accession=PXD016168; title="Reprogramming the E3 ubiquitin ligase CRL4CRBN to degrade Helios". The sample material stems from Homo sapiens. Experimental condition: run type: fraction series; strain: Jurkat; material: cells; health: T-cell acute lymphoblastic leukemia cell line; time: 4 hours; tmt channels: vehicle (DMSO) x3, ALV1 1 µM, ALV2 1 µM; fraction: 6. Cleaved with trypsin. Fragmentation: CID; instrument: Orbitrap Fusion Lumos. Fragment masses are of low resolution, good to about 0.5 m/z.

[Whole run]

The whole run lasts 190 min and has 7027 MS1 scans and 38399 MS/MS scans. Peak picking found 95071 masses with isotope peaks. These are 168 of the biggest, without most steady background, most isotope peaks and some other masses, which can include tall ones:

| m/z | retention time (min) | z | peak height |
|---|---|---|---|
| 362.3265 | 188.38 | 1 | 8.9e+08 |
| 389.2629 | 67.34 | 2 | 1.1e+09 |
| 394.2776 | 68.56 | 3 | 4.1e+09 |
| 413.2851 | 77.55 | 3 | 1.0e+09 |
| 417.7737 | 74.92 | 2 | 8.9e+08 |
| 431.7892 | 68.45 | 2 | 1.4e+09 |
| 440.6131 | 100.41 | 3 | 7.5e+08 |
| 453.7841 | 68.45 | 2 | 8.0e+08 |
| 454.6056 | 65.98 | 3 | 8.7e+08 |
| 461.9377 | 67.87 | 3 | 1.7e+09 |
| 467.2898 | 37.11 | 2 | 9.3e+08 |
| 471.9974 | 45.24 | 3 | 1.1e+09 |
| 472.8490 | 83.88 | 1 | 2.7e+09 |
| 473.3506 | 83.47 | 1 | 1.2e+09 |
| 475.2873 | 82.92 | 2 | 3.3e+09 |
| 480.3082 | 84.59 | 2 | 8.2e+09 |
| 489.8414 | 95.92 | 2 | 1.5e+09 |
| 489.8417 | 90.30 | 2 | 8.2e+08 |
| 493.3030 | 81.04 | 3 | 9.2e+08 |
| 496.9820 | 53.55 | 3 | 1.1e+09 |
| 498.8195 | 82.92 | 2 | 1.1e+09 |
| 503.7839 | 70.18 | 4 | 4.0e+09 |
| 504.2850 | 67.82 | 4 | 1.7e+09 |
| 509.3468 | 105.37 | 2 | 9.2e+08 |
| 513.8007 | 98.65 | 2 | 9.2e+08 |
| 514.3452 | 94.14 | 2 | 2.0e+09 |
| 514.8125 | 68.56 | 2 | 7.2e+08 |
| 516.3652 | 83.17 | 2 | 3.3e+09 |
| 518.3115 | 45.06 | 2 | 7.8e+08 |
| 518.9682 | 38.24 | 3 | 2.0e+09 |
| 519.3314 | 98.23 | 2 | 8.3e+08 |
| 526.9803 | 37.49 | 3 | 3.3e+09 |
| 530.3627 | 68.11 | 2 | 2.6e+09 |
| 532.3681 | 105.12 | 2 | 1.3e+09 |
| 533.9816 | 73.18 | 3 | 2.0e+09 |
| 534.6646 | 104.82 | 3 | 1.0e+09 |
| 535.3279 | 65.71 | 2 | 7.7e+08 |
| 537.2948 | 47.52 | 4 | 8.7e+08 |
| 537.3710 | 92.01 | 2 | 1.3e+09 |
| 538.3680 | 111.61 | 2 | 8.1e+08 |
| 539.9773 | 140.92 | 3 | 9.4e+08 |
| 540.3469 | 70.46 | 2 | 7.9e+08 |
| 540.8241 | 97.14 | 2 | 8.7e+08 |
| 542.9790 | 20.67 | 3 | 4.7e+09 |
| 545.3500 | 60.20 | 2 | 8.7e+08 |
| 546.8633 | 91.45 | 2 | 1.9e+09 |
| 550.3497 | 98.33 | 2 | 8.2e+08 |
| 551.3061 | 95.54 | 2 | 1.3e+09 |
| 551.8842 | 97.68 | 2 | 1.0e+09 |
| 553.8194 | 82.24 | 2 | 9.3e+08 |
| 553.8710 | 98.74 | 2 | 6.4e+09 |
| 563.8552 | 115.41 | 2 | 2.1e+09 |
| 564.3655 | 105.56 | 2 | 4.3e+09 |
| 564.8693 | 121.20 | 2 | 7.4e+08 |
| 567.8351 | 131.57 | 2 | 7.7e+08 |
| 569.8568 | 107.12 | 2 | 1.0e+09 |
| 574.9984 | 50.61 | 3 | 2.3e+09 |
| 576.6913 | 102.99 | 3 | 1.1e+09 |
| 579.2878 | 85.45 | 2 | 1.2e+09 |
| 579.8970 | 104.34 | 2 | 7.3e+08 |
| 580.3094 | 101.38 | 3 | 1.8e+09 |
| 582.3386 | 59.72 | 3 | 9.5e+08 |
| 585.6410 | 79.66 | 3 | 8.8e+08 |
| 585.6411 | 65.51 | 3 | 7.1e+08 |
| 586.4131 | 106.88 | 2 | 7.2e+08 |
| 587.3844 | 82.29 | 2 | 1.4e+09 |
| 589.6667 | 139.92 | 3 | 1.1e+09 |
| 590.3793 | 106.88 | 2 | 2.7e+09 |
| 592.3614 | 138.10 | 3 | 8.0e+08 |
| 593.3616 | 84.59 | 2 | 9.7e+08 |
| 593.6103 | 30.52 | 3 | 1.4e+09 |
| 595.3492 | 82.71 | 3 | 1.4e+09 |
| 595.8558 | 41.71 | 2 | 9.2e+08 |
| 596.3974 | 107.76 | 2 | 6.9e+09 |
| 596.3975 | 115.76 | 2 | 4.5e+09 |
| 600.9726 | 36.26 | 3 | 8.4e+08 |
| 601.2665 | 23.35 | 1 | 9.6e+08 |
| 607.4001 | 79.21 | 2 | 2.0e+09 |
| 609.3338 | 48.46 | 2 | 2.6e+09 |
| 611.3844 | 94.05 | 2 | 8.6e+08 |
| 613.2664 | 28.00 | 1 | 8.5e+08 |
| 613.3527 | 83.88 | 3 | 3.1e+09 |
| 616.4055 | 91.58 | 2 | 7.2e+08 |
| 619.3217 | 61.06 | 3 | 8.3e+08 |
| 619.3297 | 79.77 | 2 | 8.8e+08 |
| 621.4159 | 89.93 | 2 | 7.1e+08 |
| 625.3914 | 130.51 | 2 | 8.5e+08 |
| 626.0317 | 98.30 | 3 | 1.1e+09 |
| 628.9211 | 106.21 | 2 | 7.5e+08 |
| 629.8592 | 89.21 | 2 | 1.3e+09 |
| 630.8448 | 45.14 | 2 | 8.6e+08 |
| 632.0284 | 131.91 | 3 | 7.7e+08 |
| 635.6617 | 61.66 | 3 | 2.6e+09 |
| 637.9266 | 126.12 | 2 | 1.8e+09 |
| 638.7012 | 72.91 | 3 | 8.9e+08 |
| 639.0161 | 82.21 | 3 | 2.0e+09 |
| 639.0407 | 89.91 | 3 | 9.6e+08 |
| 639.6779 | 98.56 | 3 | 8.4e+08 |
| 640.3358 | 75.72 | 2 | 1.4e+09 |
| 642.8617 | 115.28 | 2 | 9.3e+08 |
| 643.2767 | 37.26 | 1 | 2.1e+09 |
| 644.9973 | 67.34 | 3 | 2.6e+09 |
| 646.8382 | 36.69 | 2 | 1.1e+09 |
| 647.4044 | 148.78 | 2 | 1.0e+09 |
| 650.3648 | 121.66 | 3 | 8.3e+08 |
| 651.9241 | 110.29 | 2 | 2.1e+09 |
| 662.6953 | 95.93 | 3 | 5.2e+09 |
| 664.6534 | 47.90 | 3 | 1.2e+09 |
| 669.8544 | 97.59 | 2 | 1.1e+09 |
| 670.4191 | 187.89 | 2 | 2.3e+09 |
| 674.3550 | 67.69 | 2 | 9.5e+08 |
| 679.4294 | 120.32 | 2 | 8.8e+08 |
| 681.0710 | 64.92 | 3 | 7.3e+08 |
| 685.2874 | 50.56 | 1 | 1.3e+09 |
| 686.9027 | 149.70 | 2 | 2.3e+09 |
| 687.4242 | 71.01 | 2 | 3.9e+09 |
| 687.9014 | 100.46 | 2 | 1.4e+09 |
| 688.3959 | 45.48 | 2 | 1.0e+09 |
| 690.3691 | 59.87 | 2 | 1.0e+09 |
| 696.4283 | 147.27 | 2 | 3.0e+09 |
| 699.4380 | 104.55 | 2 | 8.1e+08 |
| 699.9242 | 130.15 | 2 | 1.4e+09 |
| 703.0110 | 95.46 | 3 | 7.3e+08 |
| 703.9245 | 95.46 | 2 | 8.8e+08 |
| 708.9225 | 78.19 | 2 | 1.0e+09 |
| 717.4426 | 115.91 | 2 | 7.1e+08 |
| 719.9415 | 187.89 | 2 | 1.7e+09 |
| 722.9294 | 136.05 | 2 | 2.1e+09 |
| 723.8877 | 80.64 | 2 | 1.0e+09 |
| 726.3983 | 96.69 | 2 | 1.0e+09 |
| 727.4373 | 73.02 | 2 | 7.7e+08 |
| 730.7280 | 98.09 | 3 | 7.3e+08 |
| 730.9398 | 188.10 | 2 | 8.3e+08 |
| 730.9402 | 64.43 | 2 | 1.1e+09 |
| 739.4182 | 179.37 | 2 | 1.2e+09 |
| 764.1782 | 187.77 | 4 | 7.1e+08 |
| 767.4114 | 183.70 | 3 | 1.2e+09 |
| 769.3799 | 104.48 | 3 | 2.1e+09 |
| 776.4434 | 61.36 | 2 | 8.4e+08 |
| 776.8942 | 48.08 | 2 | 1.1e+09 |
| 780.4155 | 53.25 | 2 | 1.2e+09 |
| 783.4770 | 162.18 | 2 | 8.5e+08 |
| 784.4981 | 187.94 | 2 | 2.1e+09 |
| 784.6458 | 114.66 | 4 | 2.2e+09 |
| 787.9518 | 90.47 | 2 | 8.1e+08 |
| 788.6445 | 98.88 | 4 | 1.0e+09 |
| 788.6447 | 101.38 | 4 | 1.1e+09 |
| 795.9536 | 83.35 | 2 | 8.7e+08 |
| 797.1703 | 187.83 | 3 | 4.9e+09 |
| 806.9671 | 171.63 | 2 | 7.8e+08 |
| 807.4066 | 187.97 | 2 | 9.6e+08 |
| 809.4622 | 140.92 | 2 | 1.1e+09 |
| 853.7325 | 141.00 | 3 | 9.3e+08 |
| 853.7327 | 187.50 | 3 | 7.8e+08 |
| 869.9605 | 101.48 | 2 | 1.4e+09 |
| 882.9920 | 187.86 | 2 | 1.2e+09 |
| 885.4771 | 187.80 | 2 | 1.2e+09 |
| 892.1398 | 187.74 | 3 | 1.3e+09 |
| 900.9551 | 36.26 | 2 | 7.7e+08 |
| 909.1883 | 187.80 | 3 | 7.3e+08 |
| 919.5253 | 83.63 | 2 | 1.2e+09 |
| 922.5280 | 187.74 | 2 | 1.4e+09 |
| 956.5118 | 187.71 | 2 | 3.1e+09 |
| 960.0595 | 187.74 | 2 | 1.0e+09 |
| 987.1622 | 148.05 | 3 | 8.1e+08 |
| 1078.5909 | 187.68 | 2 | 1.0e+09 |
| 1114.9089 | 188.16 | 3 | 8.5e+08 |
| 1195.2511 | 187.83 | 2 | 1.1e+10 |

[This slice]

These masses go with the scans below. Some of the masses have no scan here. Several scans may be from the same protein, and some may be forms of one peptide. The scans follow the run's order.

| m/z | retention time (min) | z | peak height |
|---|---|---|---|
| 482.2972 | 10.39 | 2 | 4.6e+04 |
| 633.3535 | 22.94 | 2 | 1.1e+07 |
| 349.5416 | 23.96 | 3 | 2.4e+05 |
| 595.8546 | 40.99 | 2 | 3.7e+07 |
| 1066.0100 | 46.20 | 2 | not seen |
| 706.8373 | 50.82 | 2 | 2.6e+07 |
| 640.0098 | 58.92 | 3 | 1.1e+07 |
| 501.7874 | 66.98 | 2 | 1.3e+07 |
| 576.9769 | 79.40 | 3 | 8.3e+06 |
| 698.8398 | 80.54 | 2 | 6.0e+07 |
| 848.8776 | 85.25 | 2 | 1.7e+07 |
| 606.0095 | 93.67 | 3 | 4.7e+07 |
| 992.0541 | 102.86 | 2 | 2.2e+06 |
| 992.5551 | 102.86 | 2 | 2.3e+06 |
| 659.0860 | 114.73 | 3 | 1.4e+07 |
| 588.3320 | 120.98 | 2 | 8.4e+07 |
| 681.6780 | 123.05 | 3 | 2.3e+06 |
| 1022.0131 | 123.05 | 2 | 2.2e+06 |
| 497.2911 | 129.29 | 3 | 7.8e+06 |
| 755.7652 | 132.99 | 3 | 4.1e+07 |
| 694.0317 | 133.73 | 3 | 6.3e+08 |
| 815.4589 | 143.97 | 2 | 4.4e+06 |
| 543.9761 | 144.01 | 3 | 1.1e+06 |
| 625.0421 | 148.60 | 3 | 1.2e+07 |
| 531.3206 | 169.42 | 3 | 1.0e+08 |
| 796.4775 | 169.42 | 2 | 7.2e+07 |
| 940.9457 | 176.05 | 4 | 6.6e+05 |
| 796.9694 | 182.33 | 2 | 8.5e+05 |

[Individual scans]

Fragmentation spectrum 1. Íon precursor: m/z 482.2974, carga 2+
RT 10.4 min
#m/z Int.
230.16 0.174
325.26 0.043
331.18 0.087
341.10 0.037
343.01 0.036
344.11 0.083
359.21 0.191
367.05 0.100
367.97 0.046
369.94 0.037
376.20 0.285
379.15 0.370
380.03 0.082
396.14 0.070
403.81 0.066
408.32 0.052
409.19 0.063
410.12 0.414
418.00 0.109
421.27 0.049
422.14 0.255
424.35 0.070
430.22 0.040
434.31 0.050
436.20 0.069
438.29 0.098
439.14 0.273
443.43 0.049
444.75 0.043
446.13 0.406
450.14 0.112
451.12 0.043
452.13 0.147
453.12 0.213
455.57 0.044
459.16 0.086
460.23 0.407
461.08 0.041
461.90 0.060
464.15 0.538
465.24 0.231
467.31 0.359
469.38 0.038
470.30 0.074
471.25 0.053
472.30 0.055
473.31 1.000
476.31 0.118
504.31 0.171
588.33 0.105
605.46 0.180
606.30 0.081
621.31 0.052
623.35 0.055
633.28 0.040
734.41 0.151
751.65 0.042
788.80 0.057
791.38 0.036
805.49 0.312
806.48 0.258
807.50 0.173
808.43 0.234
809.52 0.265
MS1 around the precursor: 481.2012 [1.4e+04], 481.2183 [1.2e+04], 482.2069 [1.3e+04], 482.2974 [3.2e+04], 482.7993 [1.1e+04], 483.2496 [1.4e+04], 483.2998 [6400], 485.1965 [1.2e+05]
Fragment ions: -
First choice: unknown

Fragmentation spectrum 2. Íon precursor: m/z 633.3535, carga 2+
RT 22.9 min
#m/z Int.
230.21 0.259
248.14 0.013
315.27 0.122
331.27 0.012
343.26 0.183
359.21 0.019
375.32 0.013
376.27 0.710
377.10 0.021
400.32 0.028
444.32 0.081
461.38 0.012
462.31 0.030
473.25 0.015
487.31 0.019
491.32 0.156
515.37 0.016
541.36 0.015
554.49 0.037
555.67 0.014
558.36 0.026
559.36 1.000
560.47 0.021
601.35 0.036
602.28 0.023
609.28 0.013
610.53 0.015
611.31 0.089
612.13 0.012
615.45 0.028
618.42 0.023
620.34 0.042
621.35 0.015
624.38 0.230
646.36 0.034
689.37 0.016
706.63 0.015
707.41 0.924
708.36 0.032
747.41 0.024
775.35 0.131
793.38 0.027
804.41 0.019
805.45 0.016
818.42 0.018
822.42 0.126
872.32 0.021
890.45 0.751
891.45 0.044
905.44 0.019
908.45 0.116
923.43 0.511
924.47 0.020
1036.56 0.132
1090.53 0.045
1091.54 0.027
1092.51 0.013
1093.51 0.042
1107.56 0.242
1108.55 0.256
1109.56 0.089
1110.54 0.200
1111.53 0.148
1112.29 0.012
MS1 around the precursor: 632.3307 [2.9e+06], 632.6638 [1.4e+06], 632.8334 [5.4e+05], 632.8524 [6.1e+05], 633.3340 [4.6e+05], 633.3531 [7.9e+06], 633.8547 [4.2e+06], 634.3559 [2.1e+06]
Fragment ions:
m/z 559.36: b_3
m/z 707.41: y_4
m/z 890.45: b_6
m/z 376.27: y_1
m/z 923.43: y_6
m/z 624.38: prec-H2O^2
m/z 343.26: b_1
m/z 491.32: y_2
m/z 775.35: b_5
m/z 822.42: y_5
m/z 315.27: a_1
m/z 444.32: b_2
m/z 891.45: b_6+i
m/z 620.34: y_3
m/z 646.36: b_4
m/z 708.36: y_4+i
m/z 462.31: y_6^2
m/z 747.41: a_5
m/z 618.42: a_4
m/z 377.10: y_1+i
m/z 872.32: b_6-H2O
m/z 560.47: b_3+i
m/z 924.47: y_6+i
m/z 621.35: y_3+i
First choice: [+229.1629]-ITDSEDK[+229.1629] - 0.99
Protein: Basigin (BSG, P35613)

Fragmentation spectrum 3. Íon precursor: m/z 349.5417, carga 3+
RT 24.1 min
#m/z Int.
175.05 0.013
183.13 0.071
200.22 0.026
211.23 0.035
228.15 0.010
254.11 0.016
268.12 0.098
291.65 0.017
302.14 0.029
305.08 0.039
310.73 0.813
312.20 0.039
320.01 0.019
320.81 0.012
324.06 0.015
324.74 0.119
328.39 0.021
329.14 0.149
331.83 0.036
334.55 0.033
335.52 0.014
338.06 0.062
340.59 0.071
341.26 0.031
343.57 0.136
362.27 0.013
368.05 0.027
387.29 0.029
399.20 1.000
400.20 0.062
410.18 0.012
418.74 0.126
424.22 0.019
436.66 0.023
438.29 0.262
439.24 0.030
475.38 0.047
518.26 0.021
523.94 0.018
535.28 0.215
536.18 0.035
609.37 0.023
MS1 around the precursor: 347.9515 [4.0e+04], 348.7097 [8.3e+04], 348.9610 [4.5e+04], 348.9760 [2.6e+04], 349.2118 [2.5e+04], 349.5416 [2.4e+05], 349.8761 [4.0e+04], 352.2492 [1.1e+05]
Fragment ions: -
First choice: not identified

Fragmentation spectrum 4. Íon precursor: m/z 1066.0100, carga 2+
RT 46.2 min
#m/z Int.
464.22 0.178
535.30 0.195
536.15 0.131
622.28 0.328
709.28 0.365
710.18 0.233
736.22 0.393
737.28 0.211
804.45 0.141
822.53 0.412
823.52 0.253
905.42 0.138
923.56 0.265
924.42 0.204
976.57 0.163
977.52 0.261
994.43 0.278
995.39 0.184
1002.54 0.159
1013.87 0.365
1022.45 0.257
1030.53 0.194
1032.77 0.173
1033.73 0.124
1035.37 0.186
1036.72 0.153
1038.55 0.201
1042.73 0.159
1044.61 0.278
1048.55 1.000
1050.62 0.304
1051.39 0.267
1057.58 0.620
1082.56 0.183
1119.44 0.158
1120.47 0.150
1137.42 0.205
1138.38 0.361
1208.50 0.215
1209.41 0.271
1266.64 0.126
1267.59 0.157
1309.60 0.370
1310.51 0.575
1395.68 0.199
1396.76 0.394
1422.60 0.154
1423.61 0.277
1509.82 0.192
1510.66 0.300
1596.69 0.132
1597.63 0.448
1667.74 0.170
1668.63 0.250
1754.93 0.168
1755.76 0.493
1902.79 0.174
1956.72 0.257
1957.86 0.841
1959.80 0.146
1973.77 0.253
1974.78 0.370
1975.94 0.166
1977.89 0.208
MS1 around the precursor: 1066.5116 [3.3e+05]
Fragment ions:
m/z 822.53: b_6
m/z 736.22: y_7
m/z 1309.60: y_13
m/z 709.28: b_5
m/z 1138.38: b_10
m/z 622.28: b_4
m/z 1050.62: y_10
m/z 994.43: b_8
m/z 923.56: b_7
m/z 1956.72: b_18
m/z 823.52: b_6+i
m/z 1208.50: y_12
m/z 737.28: y_7+i
m/z 1137.42: y_11
m/z 1395.68: b_12
m/z 535.30: b_3
m/z 1509.82: y_15
m/z 995.39: b_8+i
m/z 464.22: b_2
m/z 1667.74: y_17
m/z 1754.93: y_18
m/z 976.57: b_8-H2O
m/z 1119.44: y_11-H2O
m/z 1422.60: y_14
m/z 804.45: b_6-H2O
m/z 905.42: b_7-H2O
m/z 1596.69: y_16
m/z 1266.64: b_11
First choice: [+229.1629]-FSASSLTASGQESSNGTDR - 0.99
Protein: ETS translocation variant 3 (ETV3, P41162)

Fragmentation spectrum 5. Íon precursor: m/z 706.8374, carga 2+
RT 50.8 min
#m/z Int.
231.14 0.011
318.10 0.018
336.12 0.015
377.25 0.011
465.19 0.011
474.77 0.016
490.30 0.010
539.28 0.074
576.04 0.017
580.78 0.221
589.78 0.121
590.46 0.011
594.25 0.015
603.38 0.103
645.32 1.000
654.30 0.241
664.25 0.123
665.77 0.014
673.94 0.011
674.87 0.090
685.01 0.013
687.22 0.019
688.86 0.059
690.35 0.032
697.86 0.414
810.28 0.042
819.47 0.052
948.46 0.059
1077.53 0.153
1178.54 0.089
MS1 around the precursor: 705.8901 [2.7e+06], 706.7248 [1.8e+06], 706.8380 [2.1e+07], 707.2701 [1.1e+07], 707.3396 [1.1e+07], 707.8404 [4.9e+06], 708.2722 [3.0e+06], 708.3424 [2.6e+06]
Fragment ions:
m/z 697.86: prec-H2O^2
m/z 1077.53: b_7
m/z 603.38: b_3
m/z 1178.54: b_8
m/z 948.46: b_6
m/z 819.47: b_5
m/z 810.28: y_7
m/z 690.35: b_4
m/z 336.12: y_3
m/z 465.19: y_4
m/z 490.30: b_2
First choice: [+229.1629]-M[+15.9949]LLSEEETES - 0.99
Protein: Multifunctional methyltransferase subunit TRM112-like protein (TRMT112, Q9UI30)

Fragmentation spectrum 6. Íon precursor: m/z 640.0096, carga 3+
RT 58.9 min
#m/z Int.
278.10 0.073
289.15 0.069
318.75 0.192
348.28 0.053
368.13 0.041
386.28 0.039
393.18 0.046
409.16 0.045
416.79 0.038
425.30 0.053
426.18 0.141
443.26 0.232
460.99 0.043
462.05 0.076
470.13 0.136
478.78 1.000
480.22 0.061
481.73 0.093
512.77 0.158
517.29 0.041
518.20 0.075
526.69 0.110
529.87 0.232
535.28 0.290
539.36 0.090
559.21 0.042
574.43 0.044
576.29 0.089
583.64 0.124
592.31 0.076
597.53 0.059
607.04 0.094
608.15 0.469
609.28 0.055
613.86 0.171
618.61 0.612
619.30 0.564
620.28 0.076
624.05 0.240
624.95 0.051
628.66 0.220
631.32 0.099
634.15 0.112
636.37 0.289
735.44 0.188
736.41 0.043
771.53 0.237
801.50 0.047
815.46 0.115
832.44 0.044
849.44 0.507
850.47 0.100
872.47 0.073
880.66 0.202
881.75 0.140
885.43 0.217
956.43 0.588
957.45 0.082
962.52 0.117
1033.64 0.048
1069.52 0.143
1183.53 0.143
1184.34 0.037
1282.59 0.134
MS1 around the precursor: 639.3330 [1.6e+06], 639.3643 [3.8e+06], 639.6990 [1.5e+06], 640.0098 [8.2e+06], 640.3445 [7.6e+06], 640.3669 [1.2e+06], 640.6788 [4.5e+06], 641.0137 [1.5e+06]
Fragment ions:
m/z 478.78: b_6^2
m/z 956.43: b_6
m/z 619.30: y_5-NH3
m/z 849.44: y_7
m/z 608.15: b_3
m/z 535.28: b_7^2
m/z 636.37: y_5
m/z 443.26: b_5^2
m/z 885.43: b_5
m/z 318.75: y_5^2
m/z 735.44: y_6
m/z 1069.52: b_7
m/z 1183.53: b_8
m/z 426.18: y_3
m/z 1282.59: b_9
m/z 962.52: y_8
m/z 815.46: b_12^2
m/z 634.15: prec-H2O^3
m/z 850.47: y_7+i
m/z 481.73: y_8^2
m/z 539.36: y_4
m/z 957.45: b_6+i
m/z 592.31: b_8^2
m/z 620.28: y_5-NH3+i
m/z 872.47: b_13^2
m/z 289.15: y_2
m/z 480.22: b_2
m/z 609.28: b_3+i
m/z 425.30: y_7^2
m/z 1033.64: y_9
m/z 393.18: b_1
m/z 409.16: y_3-NH3
m/z 832.44: y_7-NH3
m/z 574.43: y_10^2
m/z 736.41: y_6+i
m/z 368.13: y_6^2
m/z 517.29: y_9^2
m/z 1184.34: b_8+i
First choice: [+229.1629]-YSQYNALNVPLHNR - 0.99
Protein: Protein phosphatase 1 regulatory subunit 21 (PPP1R21, Q6ZMI0)

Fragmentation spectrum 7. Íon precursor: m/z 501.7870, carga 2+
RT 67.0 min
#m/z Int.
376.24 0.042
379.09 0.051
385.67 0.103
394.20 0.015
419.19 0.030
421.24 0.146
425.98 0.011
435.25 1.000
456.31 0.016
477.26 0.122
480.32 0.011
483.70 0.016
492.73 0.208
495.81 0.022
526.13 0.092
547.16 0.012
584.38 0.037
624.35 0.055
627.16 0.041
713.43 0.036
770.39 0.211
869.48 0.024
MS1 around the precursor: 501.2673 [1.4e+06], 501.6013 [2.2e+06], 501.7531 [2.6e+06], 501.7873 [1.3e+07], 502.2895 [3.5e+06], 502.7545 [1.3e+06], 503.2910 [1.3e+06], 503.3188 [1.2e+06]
Fragment ions:
m/z 770.39: b_5
m/z 492.73: prec-H2O^2
m/z 584.38: b_3
m/z 713.43: b_4
m/z 419.19: y_4
m/z 869.48: b_6
m/z 456.31: b_2
First choice: [+229.1629]-ILQEGVD - 0.99
Protein: Trifunctional enzyme subunit alpha, mitochondrial (HADHA, P40939)

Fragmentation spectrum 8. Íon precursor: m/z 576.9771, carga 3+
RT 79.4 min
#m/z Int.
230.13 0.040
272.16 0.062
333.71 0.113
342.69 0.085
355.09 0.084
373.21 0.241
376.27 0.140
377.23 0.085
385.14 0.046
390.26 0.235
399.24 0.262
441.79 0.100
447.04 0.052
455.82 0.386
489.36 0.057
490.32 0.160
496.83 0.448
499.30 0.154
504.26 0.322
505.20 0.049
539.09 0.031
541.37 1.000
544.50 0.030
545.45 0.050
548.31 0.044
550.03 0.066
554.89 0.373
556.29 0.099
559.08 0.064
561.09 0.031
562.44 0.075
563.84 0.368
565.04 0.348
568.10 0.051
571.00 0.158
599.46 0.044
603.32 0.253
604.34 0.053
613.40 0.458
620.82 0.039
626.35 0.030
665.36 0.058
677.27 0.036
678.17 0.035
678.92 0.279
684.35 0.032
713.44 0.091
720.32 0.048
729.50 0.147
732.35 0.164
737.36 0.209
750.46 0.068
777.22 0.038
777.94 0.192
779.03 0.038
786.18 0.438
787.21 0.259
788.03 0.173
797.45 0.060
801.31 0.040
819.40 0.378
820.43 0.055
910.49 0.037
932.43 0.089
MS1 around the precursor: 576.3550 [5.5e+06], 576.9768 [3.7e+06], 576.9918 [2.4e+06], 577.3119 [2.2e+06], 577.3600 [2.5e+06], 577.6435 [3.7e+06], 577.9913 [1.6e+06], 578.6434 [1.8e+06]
Fragment ions:
m/z 613.40: b_9^2
m/z 455.82: b_6^2
m/z 819.40: y_7
m/z 554.89: b_8-H2O^2
m/z 563.84: b_8^2
m/z 504.26: y_4
m/z 678.92: b_10^2
m/z 399.24: b_5^2
m/z 603.32: y_5
m/z 373.21: y_3
m/z 777.94: b_12^2
m/z 732.35: y_6
m/z 490.32: b_7-H2O^2
m/z 571.00: prec-H2O^3
m/z 499.30: b_7^2
m/z 729.50: b_11^2
m/z 932.43: y_8
m/z 342.69: b_4^2
m/z 272.16: y_2
m/z 797.45: b_5
m/z 820.43: y_7+i
m/z 505.20: y_4+i
m/z 910.49: b_6
m/z 684.35: b_4
First choice: [+229.1629]-DHTTLLSEVMTPR - 0.99
Protein: Inosine-5'-monophosphate dehydrogenase 1 (IMPDH1, P20839)

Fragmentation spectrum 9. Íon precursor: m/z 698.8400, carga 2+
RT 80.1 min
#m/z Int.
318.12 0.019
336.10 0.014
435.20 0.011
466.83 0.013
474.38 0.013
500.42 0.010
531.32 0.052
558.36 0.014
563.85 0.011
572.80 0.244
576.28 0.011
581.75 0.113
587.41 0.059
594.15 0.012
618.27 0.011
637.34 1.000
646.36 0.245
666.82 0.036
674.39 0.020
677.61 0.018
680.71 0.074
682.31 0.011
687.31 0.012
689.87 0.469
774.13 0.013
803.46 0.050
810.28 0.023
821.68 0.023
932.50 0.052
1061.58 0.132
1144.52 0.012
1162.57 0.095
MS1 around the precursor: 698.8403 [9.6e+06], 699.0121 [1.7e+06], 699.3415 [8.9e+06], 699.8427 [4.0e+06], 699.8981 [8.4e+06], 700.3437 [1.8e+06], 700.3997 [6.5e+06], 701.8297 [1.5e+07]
Against scan 5, this peptide measures about 15.99 Da lighter. The peaks in common include that scan's y_3 and y_7. Moved by the same mass: scan 5's b_3 to 587.41, b_4 to 674.39, b_5 to 803.46, b_6 to 932.50, b_7 to 1061.58.
Fragment ions:
m/z 689.87: prec-H2O^2
m/z 646.36: a_4
m/z 1061.58: b_7
m/z 1162.57: b_8
m/z 587.41: b_3
m/z 932.50: b_6
m/z 803.46: b_5
m/z 810.28: y_7
m/z 674.39: b_4
m/z 336.10: y_3
m/z 1144.52: b_8-H2O
First choice: [+229.1629]-MLLSEEETES - 0.99
Protein: Multifunctional methyltransferase subunit TRM112-like protein (TRMT112, Q9UI30)

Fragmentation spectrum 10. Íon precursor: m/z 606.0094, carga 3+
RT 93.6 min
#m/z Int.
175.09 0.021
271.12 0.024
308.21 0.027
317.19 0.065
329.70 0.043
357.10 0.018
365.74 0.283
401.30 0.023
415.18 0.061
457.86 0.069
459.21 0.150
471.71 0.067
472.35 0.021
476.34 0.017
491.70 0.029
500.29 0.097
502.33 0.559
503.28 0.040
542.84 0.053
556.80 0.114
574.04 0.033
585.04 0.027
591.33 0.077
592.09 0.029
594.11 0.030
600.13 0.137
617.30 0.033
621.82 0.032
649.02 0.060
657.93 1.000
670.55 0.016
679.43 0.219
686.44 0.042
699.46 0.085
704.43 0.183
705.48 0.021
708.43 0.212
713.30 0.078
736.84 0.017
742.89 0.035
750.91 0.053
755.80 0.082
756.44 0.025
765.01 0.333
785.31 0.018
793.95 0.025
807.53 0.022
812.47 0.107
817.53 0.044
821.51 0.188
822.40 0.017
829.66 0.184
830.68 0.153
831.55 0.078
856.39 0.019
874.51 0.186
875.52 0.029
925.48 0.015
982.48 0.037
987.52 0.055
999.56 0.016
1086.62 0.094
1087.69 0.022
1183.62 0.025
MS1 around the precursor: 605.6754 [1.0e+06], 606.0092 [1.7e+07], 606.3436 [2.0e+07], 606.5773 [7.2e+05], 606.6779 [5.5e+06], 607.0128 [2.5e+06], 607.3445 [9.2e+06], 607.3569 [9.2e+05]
Fragment ions:
m/z 657.93: b_10^2
m/z 502.33: y_4
m/z 765.01: b_12^2
m/z 365.74: b_4^2
m/z 679.43: y_12^2
m/z 708.43: b_11^2
m/z 821.51: b_13^2
m/z 874.51: y_8
m/z 704.43: y_6
m/z 459.21: b_2
m/z 556.80: b_8^2
m/z 812.47: b_13-H2O^2 or b_5-NH3
m/z 500.29: b_7^2
m/z 1086.62: y_10
m/z 699.46: b_11-H2O^2
m/z 755.80: b_12-H2O^2
m/z 713.30: b_4-NH3
m/z 591.33: b_9-H2O^2
m/z 415.18: b_5^2
m/z 987.52: y_9
m/z 817.53: y_7
m/z 686.44: y_6-H2O
m/z 503.28: y_4+i
m/z 982.48: b_7-NH3
m/z 617.30: y_5
m/z 875.52: y_8+i
m/z 308.21: b_3^2
m/z 1183.62: y_11-H2O
m/z 401.30: y_3
m/z 1087.69: y_10+i
m/z 705.48: y_6+i
m/z 175.09: y_1
m/z 999.56: b_7
First choice: [+229.1629]-NDRDVLGISDTLIR - 0.99
Protein: Cystathionine gamma-lyase (CTH, P32929)

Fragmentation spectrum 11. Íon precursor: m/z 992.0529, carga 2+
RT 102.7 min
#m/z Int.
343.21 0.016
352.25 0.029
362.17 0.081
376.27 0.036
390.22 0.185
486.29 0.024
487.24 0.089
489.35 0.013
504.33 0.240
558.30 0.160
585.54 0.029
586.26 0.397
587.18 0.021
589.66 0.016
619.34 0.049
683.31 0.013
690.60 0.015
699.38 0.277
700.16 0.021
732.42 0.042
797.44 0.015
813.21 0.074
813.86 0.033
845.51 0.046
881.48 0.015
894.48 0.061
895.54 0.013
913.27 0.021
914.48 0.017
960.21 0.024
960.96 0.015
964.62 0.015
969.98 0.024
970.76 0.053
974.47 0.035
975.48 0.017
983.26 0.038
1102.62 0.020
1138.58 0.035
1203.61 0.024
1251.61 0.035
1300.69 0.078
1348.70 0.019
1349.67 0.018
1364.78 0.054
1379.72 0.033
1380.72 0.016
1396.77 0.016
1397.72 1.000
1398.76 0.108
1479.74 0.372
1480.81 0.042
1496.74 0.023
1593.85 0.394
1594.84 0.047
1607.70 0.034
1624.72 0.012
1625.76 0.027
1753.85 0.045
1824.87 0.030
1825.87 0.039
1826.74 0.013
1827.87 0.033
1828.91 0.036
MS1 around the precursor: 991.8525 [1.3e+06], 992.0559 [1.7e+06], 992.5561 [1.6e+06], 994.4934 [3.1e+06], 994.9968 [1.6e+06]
Fragment ions:
m/z 1397.72: y_10
m/z 586.26: b_3
m/z 1593.85: y_12
m/z 1479.74: b_11
m/z 699.38: y_10^2
m/z 504.33: y_2
m/z 390.22: b_1
m/z 558.30: a_3
m/z 1398.76: y_10+i
m/z 487.24: b_2
m/z 362.17: a_1
m/z 1300.69: y_9
m/z 1364.78: b_10
m/z 619.34: y_3
m/z 1594.84: y_12+i
m/z 845.51: y_5
m/z 1480.81: b_11+i
m/z 732.42: y_4
m/z 983.26: prec-H2O^2
m/z 376.27: y_1
m/z 1138.58: b_8
m/z 974.47: y_6
m/z 1251.61: b_9
m/z 1607.70: b_12
m/z 1379.72: y_10-H2O
m/z 486.29: y_2-H2O
m/z 1203.61: y_8
m/z 1496.74: y_11
m/z 587.18: b_3+i
m/z 975.48: y_6+i
m/z 881.48: b_6
m/z 683.31: b_4
First choice: [+229.1629]-C[+57.0215]PVPPTQELLDQK[+229.1629] - 0.99
Protein: Protein mono-ADP-ribosyltransferase PARP9 (PARP9, Q8IXQ6)

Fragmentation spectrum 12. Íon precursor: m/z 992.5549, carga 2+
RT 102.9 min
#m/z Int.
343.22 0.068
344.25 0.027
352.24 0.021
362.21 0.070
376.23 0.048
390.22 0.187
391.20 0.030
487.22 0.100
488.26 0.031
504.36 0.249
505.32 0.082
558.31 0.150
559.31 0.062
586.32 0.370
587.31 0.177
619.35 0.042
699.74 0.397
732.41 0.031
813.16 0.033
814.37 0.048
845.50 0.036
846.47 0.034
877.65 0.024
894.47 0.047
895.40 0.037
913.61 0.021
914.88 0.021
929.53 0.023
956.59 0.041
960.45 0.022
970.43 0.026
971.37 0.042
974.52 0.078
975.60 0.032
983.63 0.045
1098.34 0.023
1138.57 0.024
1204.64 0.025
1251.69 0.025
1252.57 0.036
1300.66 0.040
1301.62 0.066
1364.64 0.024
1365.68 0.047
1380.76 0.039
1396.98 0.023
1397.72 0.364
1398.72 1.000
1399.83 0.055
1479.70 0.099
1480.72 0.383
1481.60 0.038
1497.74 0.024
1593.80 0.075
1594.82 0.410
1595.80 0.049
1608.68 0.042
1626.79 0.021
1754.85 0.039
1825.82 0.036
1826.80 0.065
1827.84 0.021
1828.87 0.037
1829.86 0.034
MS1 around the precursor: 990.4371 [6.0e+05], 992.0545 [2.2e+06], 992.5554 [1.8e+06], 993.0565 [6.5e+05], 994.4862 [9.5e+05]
Fragment ions:
m/z 699.74: y_10^2
m/z 586.32: b_3
m/z 1397.72: y_10
m/z 504.36: y_2
m/z 390.22: b_1
m/z 587.31: b_3+i
m/z 558.31: a_3
m/z 487.22: b_2
m/z 1479.70: b_11
m/z 505.32: y_2+i
m/z 974.52: y_6
m/z 1593.80: y_12
m/z 362.21: a_1
m/z 376.23: y_1
m/z 619.35: y_3
m/z 956.59: y_6-H2O
m/z 1300.66: y_9
m/z 1380.76: y_10-NH3
m/z 845.50: y_5
m/z 975.60: y_6+i
m/z 488.26: b_2+i
m/z 732.41: y_4
m/z 391.20: b_1+i
m/z 1251.69: b_9
m/z 1364.64: b_10
m/z 1138.57: b_8
First choice: [+229.1629]-C[+57.0215]PVPPTQELLDQK[+229.1629] via the M+1 peak - 0.95
Protein: Protein mono-ADP-ribosyltransferase PARP9 (PARP9, Q8IXQ6)

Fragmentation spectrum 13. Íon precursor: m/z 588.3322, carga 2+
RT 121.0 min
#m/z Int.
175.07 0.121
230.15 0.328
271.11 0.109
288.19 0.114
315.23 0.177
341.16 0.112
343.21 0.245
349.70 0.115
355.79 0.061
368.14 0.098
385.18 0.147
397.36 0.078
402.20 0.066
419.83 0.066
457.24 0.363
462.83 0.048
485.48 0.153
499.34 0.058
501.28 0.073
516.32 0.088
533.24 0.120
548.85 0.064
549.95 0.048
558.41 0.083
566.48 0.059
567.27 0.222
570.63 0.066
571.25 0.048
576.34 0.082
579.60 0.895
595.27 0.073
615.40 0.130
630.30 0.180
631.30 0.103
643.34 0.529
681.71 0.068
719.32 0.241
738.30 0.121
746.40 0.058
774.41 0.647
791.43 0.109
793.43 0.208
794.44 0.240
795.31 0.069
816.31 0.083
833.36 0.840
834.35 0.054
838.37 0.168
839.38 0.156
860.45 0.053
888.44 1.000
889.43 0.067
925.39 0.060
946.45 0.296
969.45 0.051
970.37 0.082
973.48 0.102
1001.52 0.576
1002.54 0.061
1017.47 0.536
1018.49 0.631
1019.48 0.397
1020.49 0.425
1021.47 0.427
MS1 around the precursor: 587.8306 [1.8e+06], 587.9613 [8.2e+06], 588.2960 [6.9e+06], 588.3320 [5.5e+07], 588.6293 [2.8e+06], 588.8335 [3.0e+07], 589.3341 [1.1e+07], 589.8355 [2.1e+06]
Fragment ions:
m/z 888.44: b_5
m/z 579.60: prec-H2O^2
m/z 833.36: y_6
m/z 774.41: b_4
m/z 1001.52: b_6
m/z 643.34: b_3
m/z 457.24: b_2
m/z 343.21: b_1
m/z 719.32: y_5
m/z 315.23: a_1
m/z 385.18: y_3-NH3
m/z 615.40: a_3
m/z 175.07: y_1
m/z 533.24: y_4
m/z 288.19: y_2
m/z 271.11: y_2-NH3
m/z 973.48: a_6
m/z 516.32: y_4-NH3
m/z 816.31: y_6-NH3
m/z 889.43: b_5+i
m/z 402.20: y_3
m/z 1002.54: b_6+i
m/z 746.40: a_4
m/z 834.35: y_6+i
m/z 860.45: a_5
First choice: [+229.1629]-LNWMNLR - 0.99
Protein: Retinal rod rhodopsin-sensitive cGMP 3',5'-cyclic phosphodiesterase subunit delta (PDE6D, O43924)

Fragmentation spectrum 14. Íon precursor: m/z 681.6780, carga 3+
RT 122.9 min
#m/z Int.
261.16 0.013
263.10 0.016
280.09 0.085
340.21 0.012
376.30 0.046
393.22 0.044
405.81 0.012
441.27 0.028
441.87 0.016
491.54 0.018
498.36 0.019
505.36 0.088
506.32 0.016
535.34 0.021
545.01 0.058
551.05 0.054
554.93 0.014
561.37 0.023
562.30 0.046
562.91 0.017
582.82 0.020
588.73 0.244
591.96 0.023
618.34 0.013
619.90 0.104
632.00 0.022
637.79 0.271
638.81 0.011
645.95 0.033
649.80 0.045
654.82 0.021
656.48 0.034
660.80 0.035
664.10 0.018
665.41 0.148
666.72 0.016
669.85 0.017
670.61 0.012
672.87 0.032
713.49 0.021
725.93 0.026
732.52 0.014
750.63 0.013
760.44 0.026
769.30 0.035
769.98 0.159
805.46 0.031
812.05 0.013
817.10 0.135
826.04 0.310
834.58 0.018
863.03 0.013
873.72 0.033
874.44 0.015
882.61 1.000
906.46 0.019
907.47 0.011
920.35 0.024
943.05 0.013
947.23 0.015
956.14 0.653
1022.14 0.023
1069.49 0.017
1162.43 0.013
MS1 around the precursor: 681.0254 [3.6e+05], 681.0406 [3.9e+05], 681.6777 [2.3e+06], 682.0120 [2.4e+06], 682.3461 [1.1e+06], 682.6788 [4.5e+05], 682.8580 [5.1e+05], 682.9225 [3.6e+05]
Fragment ions:
m/z 882.61: b_14^2
m/z 956.14: b_15^2
m/z 826.04: b_13^2
m/z 817.10: b_13-H2O^2
m/z 619.90: b_9^2
m/z 280.09: y_2
m/z 562.30: b_8^2
m/z 393.22: y_3
m/z 769.30: b_12^2
m/z 805.46: y_7
m/z 441.27: b_6^2
m/z 725.93: b_11^2
m/z 760.44: b_12-H2O^2
m/z 920.35: y_8
First choice: [+229.1629]-HIAQMANQDPDSILFN - 0.99
Protein: H(+)/Cl(-) exchange transporter 5 (CLCN5, P51795)

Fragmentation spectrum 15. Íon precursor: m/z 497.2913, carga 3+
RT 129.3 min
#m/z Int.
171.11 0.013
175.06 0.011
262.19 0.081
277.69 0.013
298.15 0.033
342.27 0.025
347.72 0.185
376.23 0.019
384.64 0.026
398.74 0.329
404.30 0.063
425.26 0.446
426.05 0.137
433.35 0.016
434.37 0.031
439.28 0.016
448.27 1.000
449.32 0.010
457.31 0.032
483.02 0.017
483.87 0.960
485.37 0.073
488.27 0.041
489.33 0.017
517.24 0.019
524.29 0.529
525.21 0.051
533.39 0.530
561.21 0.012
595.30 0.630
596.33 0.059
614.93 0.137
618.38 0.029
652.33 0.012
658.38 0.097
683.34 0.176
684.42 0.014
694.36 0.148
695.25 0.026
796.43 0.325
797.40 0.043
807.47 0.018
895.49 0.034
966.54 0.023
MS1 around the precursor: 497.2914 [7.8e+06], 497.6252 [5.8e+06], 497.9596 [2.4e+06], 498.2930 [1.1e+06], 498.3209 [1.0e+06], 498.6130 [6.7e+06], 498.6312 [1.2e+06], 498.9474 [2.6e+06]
Fragment ions:
m/z 448.27: b_6^2
m/z 483.87: b_7^2
m/z 595.30: y_5
m/z 533.39: b_8^2
m/z 524.29: y_4
m/z 425.26: y_3
m/z 398.74: b_5^2
m/z 796.43: b_5
m/z 347.72: y_6^2
m/z 683.34: b_4
m/z 694.36: y_6
m/z 614.93: b_9^2
m/z 658.38: b_10^2
m/z 262.19: y_2
m/z 404.30: y_7^2
m/z 596.33: y_5+i
m/z 525.21: y_4+i
m/z 797.40: b_5+i
m/z 895.49: b_6
m/z 298.15: y_5^2
m/z 457.31: b_2
m/z 695.25: y_6+i
m/z 342.27: b_4^2
m/z 966.54: b_7
m/z 807.47: y_7
m/z 684.42: b_4+i
m/z 175.06: y_1
First choice: [+229.1629]-NIPEIVAVYSR - 0.99
Protein: Uncharacterized protein CXorf38 (CXorf38, Q8TB03)

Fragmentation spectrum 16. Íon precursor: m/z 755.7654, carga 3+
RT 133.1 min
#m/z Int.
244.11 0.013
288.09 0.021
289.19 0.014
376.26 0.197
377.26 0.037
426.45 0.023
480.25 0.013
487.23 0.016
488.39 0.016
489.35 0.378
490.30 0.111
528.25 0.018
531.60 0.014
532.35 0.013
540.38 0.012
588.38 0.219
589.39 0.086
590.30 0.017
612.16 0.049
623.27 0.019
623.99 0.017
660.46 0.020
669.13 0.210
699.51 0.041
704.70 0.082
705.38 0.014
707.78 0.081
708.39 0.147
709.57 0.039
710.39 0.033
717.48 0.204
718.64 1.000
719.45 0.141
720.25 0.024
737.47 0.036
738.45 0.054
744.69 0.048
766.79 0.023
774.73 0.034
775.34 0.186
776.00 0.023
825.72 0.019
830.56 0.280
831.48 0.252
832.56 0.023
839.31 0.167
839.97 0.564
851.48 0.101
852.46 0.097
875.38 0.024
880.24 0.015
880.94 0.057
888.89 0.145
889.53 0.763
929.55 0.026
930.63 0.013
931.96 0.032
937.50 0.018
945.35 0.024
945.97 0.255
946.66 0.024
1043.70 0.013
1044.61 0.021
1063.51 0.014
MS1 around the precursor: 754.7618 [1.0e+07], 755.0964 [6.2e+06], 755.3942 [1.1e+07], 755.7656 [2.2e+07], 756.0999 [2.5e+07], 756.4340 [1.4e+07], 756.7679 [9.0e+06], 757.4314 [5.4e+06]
Fragment ions:
m/z 718.64: b_11^2
m/z 489.35: y_2
m/z 830.56: y_5
m/z 945.97: b_15^2
m/z 588.38: y_3
m/z 669.13: b_10^2
m/z 717.48: y_4
m/z 376.26: y_1
m/z 775.34: b_12^2
m/z 839.31: b_13^2
m/z 708.39: y_10^2
m/z 888.89: b_14^2
m/z 490.30: y_2+i
m/z 851.48: b_6
m/z 589.39: y_3+i
m/z 377.26: y_1+i
m/z 737.47: b_5
m/z 929.55: y_6
m/z 426.45: b_6^2
m/z 1044.61: b_8-H2O
m/z 930.63: y_6+i
First choice: [+229.1629]-HIGSINPNC[+57.0215]NVLEVIK[+229.1629] - 0.99
Protein: [Pyruvate dehydrogenase (acetyl-transferring)] kinase isozyme 1, mitochondrial (PDK1, Q15118)

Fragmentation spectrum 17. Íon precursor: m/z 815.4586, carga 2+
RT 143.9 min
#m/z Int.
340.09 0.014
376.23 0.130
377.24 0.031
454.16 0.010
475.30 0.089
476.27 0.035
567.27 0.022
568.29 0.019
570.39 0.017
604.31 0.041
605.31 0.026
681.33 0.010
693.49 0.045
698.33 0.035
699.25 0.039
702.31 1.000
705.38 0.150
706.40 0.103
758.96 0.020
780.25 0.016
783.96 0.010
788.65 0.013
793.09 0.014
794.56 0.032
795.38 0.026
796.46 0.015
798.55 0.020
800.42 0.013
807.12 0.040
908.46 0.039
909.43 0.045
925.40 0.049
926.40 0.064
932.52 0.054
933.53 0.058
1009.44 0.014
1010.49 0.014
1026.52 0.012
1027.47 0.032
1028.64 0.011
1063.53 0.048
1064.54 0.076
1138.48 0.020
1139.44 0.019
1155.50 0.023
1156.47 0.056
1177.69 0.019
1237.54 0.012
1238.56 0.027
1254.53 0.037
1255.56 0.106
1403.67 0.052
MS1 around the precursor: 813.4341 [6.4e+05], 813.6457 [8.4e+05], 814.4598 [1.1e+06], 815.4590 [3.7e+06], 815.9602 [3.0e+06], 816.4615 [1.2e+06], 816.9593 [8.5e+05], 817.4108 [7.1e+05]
Fragment ions:
m/z 702.31: y_10^2
m/z 705.38: y_4
m/z 376.23: y_1
m/z 475.30: y_2
m/z 932.52: y_6
m/z 925.40: b_8
m/z 1063.53: y_7
m/z 604.31: y_3
m/z 908.46: b_8-NH3
m/z 1254.53: b_11
m/z 698.33: b_6
m/z 476.27: y_2+i
m/z 377.24: y_1+i
m/z 1155.50: b_10
m/z 567.27: b_5
m/z 1138.48: b_10-NH3
m/z 1026.52: b_9
m/z 681.33: b_6-NH3
m/z 454.16: b_4
First choice: NLPEIMNITEVK[+229.1629] - 0.99
Protein: EKC/KEOPS complex subunit TPRKB (TPRKB, Q9Y3C4)

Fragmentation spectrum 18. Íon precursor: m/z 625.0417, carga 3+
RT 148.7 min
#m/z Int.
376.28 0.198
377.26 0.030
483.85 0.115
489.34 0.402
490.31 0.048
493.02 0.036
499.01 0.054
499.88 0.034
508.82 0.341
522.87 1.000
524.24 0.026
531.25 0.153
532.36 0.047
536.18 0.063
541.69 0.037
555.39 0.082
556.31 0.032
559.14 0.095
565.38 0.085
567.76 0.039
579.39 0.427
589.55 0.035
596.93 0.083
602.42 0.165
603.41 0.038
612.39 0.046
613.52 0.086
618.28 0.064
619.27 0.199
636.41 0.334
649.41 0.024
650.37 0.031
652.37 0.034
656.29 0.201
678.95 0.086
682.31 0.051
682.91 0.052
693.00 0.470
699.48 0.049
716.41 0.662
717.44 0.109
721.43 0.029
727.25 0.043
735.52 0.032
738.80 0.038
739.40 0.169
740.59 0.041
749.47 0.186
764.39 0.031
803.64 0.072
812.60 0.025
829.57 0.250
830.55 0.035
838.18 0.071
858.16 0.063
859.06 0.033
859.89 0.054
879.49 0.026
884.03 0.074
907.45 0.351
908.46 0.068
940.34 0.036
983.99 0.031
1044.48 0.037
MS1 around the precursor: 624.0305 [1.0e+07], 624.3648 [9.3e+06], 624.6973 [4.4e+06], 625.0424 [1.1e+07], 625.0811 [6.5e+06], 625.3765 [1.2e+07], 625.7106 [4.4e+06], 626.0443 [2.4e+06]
Fragment ions:
m/z 522.87: b_7^2
m/z 716.41: y_4
m/z 693.00: b_10^2
m/z 579.39: b_8^2
m/z 489.34: y_2
m/z 907.45: b_6
m/z 636.41: b_9^2
m/z 829.57: y_5
m/z 619.27: prec-H2O^3
m/z 376.28: y_1
m/z 739.40: b_4
m/z 602.42: y_3
m/z 483.85: y_6^2
m/z 717.44: y_4+i
m/z 908.46: b_6+i
m/z 699.48: y_4-NH3
m/z 490.31: y_2+i
m/z 740.59: b_4+i
m/z 603.41: y_3+i
m/z 1044.48: b_7
m/z 830.55: y_5+i
m/z 652.37: b_3
m/z 524.24: b_2
First choice: [+229.1629]-FFQSPAHINLLK[+229.1629] - 0.99
Protein: Ectopic P granules protein 5 homolog (EPG5, Q9HCE0)

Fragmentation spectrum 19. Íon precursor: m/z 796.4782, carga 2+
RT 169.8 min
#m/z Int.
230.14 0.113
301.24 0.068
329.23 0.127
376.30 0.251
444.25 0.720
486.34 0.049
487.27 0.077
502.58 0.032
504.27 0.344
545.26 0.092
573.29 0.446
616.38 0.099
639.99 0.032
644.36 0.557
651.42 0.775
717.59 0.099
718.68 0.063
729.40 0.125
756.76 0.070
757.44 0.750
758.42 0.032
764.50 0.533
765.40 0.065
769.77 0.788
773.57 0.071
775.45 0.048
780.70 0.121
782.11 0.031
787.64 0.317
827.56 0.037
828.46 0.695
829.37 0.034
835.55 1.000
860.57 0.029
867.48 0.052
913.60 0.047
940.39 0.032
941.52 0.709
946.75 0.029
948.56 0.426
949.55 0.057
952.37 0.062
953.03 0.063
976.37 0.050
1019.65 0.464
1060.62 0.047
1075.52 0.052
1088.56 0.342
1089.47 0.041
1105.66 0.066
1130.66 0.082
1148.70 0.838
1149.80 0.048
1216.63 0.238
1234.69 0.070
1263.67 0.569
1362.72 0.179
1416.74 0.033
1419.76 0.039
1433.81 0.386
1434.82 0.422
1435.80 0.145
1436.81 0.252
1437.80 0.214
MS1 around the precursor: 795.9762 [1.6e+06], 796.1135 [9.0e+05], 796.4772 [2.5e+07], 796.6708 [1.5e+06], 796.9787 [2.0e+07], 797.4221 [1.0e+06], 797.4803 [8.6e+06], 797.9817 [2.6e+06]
Fragment ions:
m/z 835.55: y_5
m/z 1148.70: y_8
m/z 651.42: y_3
m/z 757.44: b_5
m/z 444.25: b_2
m/z 941.52: b_7
m/z 828.46: b_6
m/z 1263.67: y_9
m/z 644.36: b_4
m/z 764.50: y_4
m/z 1019.65: y_7
m/z 573.29: b_3
m/z 948.56: y_6
m/z 504.27: y_2
m/z 1088.56: b_8
m/z 787.64: prec-H2O^2
m/z 376.30: y_1
m/z 1216.63: b_9
m/z 329.23: b_1
m/z 729.40: a_5
m/z 616.38: a_4
m/z 545.26: a_3
m/z 1130.66: y_8-H2O
m/z 487.27: y_2-NH3
m/z 301.24: a_1
m/z 765.40: y_4+i
m/z 949.55: y_6+i
m/z 486.34: y_2-H2O
m/z 1149.80: y_8+i
m/z 1060.62: a_8
m/z 913.60: a_7
m/z 1089.47: b_8+i
m/z 829.37: b_6+i
m/z 758.42: b_5+i
First choice: [+229.1629]-VDEAIALFQK[+229.1629] - 0.99
Protein: Valine--tRNA ligase (VARS1, P26640)

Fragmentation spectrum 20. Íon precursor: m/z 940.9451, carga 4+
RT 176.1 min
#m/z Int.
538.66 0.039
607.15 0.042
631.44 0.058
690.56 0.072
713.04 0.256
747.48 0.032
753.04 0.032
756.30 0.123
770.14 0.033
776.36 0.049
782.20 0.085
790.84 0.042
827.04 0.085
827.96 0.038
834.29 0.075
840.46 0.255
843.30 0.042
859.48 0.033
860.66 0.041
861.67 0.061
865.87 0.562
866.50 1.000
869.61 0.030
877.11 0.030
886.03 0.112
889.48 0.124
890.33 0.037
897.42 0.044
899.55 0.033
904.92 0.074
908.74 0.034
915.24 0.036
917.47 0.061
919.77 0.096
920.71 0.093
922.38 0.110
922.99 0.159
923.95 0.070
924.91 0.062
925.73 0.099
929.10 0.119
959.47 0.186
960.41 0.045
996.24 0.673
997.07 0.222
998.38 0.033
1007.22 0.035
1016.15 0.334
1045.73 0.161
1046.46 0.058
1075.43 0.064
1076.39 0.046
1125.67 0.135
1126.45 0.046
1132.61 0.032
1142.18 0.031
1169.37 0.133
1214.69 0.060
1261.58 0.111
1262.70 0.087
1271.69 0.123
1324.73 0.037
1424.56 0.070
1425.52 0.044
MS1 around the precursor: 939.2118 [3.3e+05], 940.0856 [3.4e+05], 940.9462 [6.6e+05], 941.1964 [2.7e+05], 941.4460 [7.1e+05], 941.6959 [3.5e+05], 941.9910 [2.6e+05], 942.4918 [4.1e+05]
Fragment ions:
m/z 996.24: y_18^2
m/z 865.87: y_16^2
m/z 1016.15: b_15^2
m/z 713.04: b_10^2
m/z 959.47: b_14^2
m/z 1045.73: y_19^2
m/z 1125.67: y_20^2
m/z 1169.37: y_21^2
m/z 889.48: b_6
m/z 756.30: b_11^2
m/z 886.03: b_13^2
m/z 1261.58: b_9
m/z 922.38: y_17^2
m/z 1262.70: b_9+i
m/z 1424.56: b_10
m/z 1075.43: b_7
m/z 917.47: y_8
m/z 1076.39: b_7+i
m/z 1425.52: b_10+i
m/z 890.33: b_6+i
m/z 899.55: y_8-H2O
m/z 1132.61: b_8
First choice: [+229.1629]-VDSDDQWGEYSC[+57.0215]VFLPEPM[+15.9949]GTANIQLHGPPR - 0.90
Protein: Basigin (BSG, P35613)

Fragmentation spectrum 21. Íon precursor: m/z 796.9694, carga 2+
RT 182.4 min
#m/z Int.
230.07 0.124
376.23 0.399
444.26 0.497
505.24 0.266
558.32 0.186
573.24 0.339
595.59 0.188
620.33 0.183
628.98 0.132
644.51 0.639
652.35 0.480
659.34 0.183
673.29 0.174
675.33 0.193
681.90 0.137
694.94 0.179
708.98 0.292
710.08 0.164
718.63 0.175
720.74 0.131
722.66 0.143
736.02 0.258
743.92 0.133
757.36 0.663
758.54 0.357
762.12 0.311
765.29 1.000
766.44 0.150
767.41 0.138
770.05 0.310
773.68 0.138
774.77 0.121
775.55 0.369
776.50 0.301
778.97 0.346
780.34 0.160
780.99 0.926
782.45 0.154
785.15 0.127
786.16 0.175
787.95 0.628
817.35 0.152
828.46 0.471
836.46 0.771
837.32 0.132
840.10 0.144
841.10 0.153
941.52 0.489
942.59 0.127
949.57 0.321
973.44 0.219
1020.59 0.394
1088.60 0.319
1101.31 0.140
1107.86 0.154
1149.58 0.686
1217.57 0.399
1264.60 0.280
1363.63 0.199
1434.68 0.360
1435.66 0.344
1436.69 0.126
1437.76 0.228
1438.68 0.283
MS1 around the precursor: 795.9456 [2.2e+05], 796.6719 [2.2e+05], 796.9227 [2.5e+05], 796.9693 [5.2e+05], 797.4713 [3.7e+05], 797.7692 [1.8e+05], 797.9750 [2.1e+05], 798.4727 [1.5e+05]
Relative to scan 19, this peptide measures about 0.98 Da heavier. Shared peaks include scan 19's b_2, b_3, b_5, b_6, b_7, b_8 and y_1.
Fragment ions:
m/z 765.29: y_4
m/z 836.46: y_5
m/z 1149.58: y_8
m/z 757.36: b_5
m/z 787.95: prec-H2O^2
m/z 444.26: b_2
m/z 941.52: b_7
m/z 652.35: y_3
m/z 828.46: b_6
m/z 376.23: y_1
m/z 1217.57: b_9
m/z 1020.59: y_7
m/z 758.54: b_5+i
m/z 573.24: b_3
m/z 949.57: y_6
m/z 1088.60: b_8
m/z 1264.60: y_9
m/z 505.24: y_2
m/z 766.44: y_4+i
m/z 837.32: y_5+i
m/z 942.59: b_7+i
First choice: [+229.1629]-VDEAIALFQ[+0.9840]K[+229.1629] - 0.99
Protein: Valine--tRNA ligase (VARS1, P26640)

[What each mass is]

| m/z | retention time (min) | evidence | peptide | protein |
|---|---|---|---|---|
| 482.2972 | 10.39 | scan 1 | unlabelled | - |
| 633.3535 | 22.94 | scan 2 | [+229.1629]-ITDSEDK[+229.1629] | BSG |
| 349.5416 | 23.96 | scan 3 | unlabelled | - |
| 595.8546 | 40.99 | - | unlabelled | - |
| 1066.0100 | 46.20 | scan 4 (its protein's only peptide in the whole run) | [+229.1629]-FSASSLTASGQESSNGTDR | ETV3 (rests on one peptide) |
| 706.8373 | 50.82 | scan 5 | [+229.1629]-M[+15.9949]LLSEEETES | TRMT112 |
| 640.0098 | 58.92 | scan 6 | [+229.1629]-YSQYNALNVPLHNR | PPP1R21 |
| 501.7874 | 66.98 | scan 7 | [+229.1629]-ILQEGVD | HADHA |
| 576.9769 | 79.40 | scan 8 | [+229.1629]-DHTTLLSEVMTPR | IMPDH1 |
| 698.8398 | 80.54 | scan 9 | [+229.1629]-MLLSEEETES | TRMT112 |
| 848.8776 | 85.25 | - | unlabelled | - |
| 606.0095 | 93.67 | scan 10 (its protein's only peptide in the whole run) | [+229.1629]-NDRDVLGISDTLIR | CTH (rests on one peptide) |
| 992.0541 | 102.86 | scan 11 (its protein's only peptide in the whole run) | [+229.1629]-C[+57.0215]PVPPTQELLDQK[+229.1629] | PARP9 (rests on one peptide) |
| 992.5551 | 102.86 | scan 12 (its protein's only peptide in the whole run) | [+229.1629]-C[+57.0215]PVPPTQELLDQK[+229.1629] via the M+1 peak | PARP9 (rests on one peptide) |
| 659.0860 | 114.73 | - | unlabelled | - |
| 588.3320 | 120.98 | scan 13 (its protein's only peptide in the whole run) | [+229.1629]-LNWMNLR | PDE6D (rests on one peptide) |
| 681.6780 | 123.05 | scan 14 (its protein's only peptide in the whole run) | [+229.1629]-HIAQMANQDPDSILFN | CLCN5 (rests on one peptide) |
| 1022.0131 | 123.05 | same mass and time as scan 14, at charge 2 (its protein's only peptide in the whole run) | [+229.1629]-HIAQMANQDPDSILFN | CLCN5 (rests on one peptide) |
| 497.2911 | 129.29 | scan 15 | [+229.1629]-NIPEIVAVYSR | CXorf38 |
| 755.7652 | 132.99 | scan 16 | [+229.1629]-HIGSINPNC[+57.0215]NVLEVIK[+229.1629] | PDK1 |
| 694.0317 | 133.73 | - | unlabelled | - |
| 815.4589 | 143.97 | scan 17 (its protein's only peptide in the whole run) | NLPEIMNITEVK[+229.1629] | TPRKB (rests on one peptide) |
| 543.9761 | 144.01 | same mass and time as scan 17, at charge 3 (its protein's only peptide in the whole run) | NLPEIMNITEVK[+229.1629] | TPRKB (rests on one peptide) |
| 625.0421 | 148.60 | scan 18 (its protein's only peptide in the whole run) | [+229.1629]-FFQSPAHINLLK[+229.1629] | EPG5 (rests on one peptide) |
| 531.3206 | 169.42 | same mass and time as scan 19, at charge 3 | [+229.1629]-VDEAIALFQK[+229.1629] | VARS1 |
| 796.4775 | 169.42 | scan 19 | [+229.1629]-VDEAIALFQK[+229.1629] | VARS1 |
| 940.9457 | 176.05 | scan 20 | [+229.1629]-VDSDDQWGEYSC[+57.0215]VFLPEPM[+15.9949]GTANIQLHGPPR | BSG |
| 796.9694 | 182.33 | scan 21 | [+229.1629]-VDEAIALFQ[+0.9840]K[+229.1629] | VARS1 |

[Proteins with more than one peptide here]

- Scans 2 and 20: 2 peptides of Basigin (BSG, P35613). These scans cover residues 192-222 and 258-264 of its 385 residues.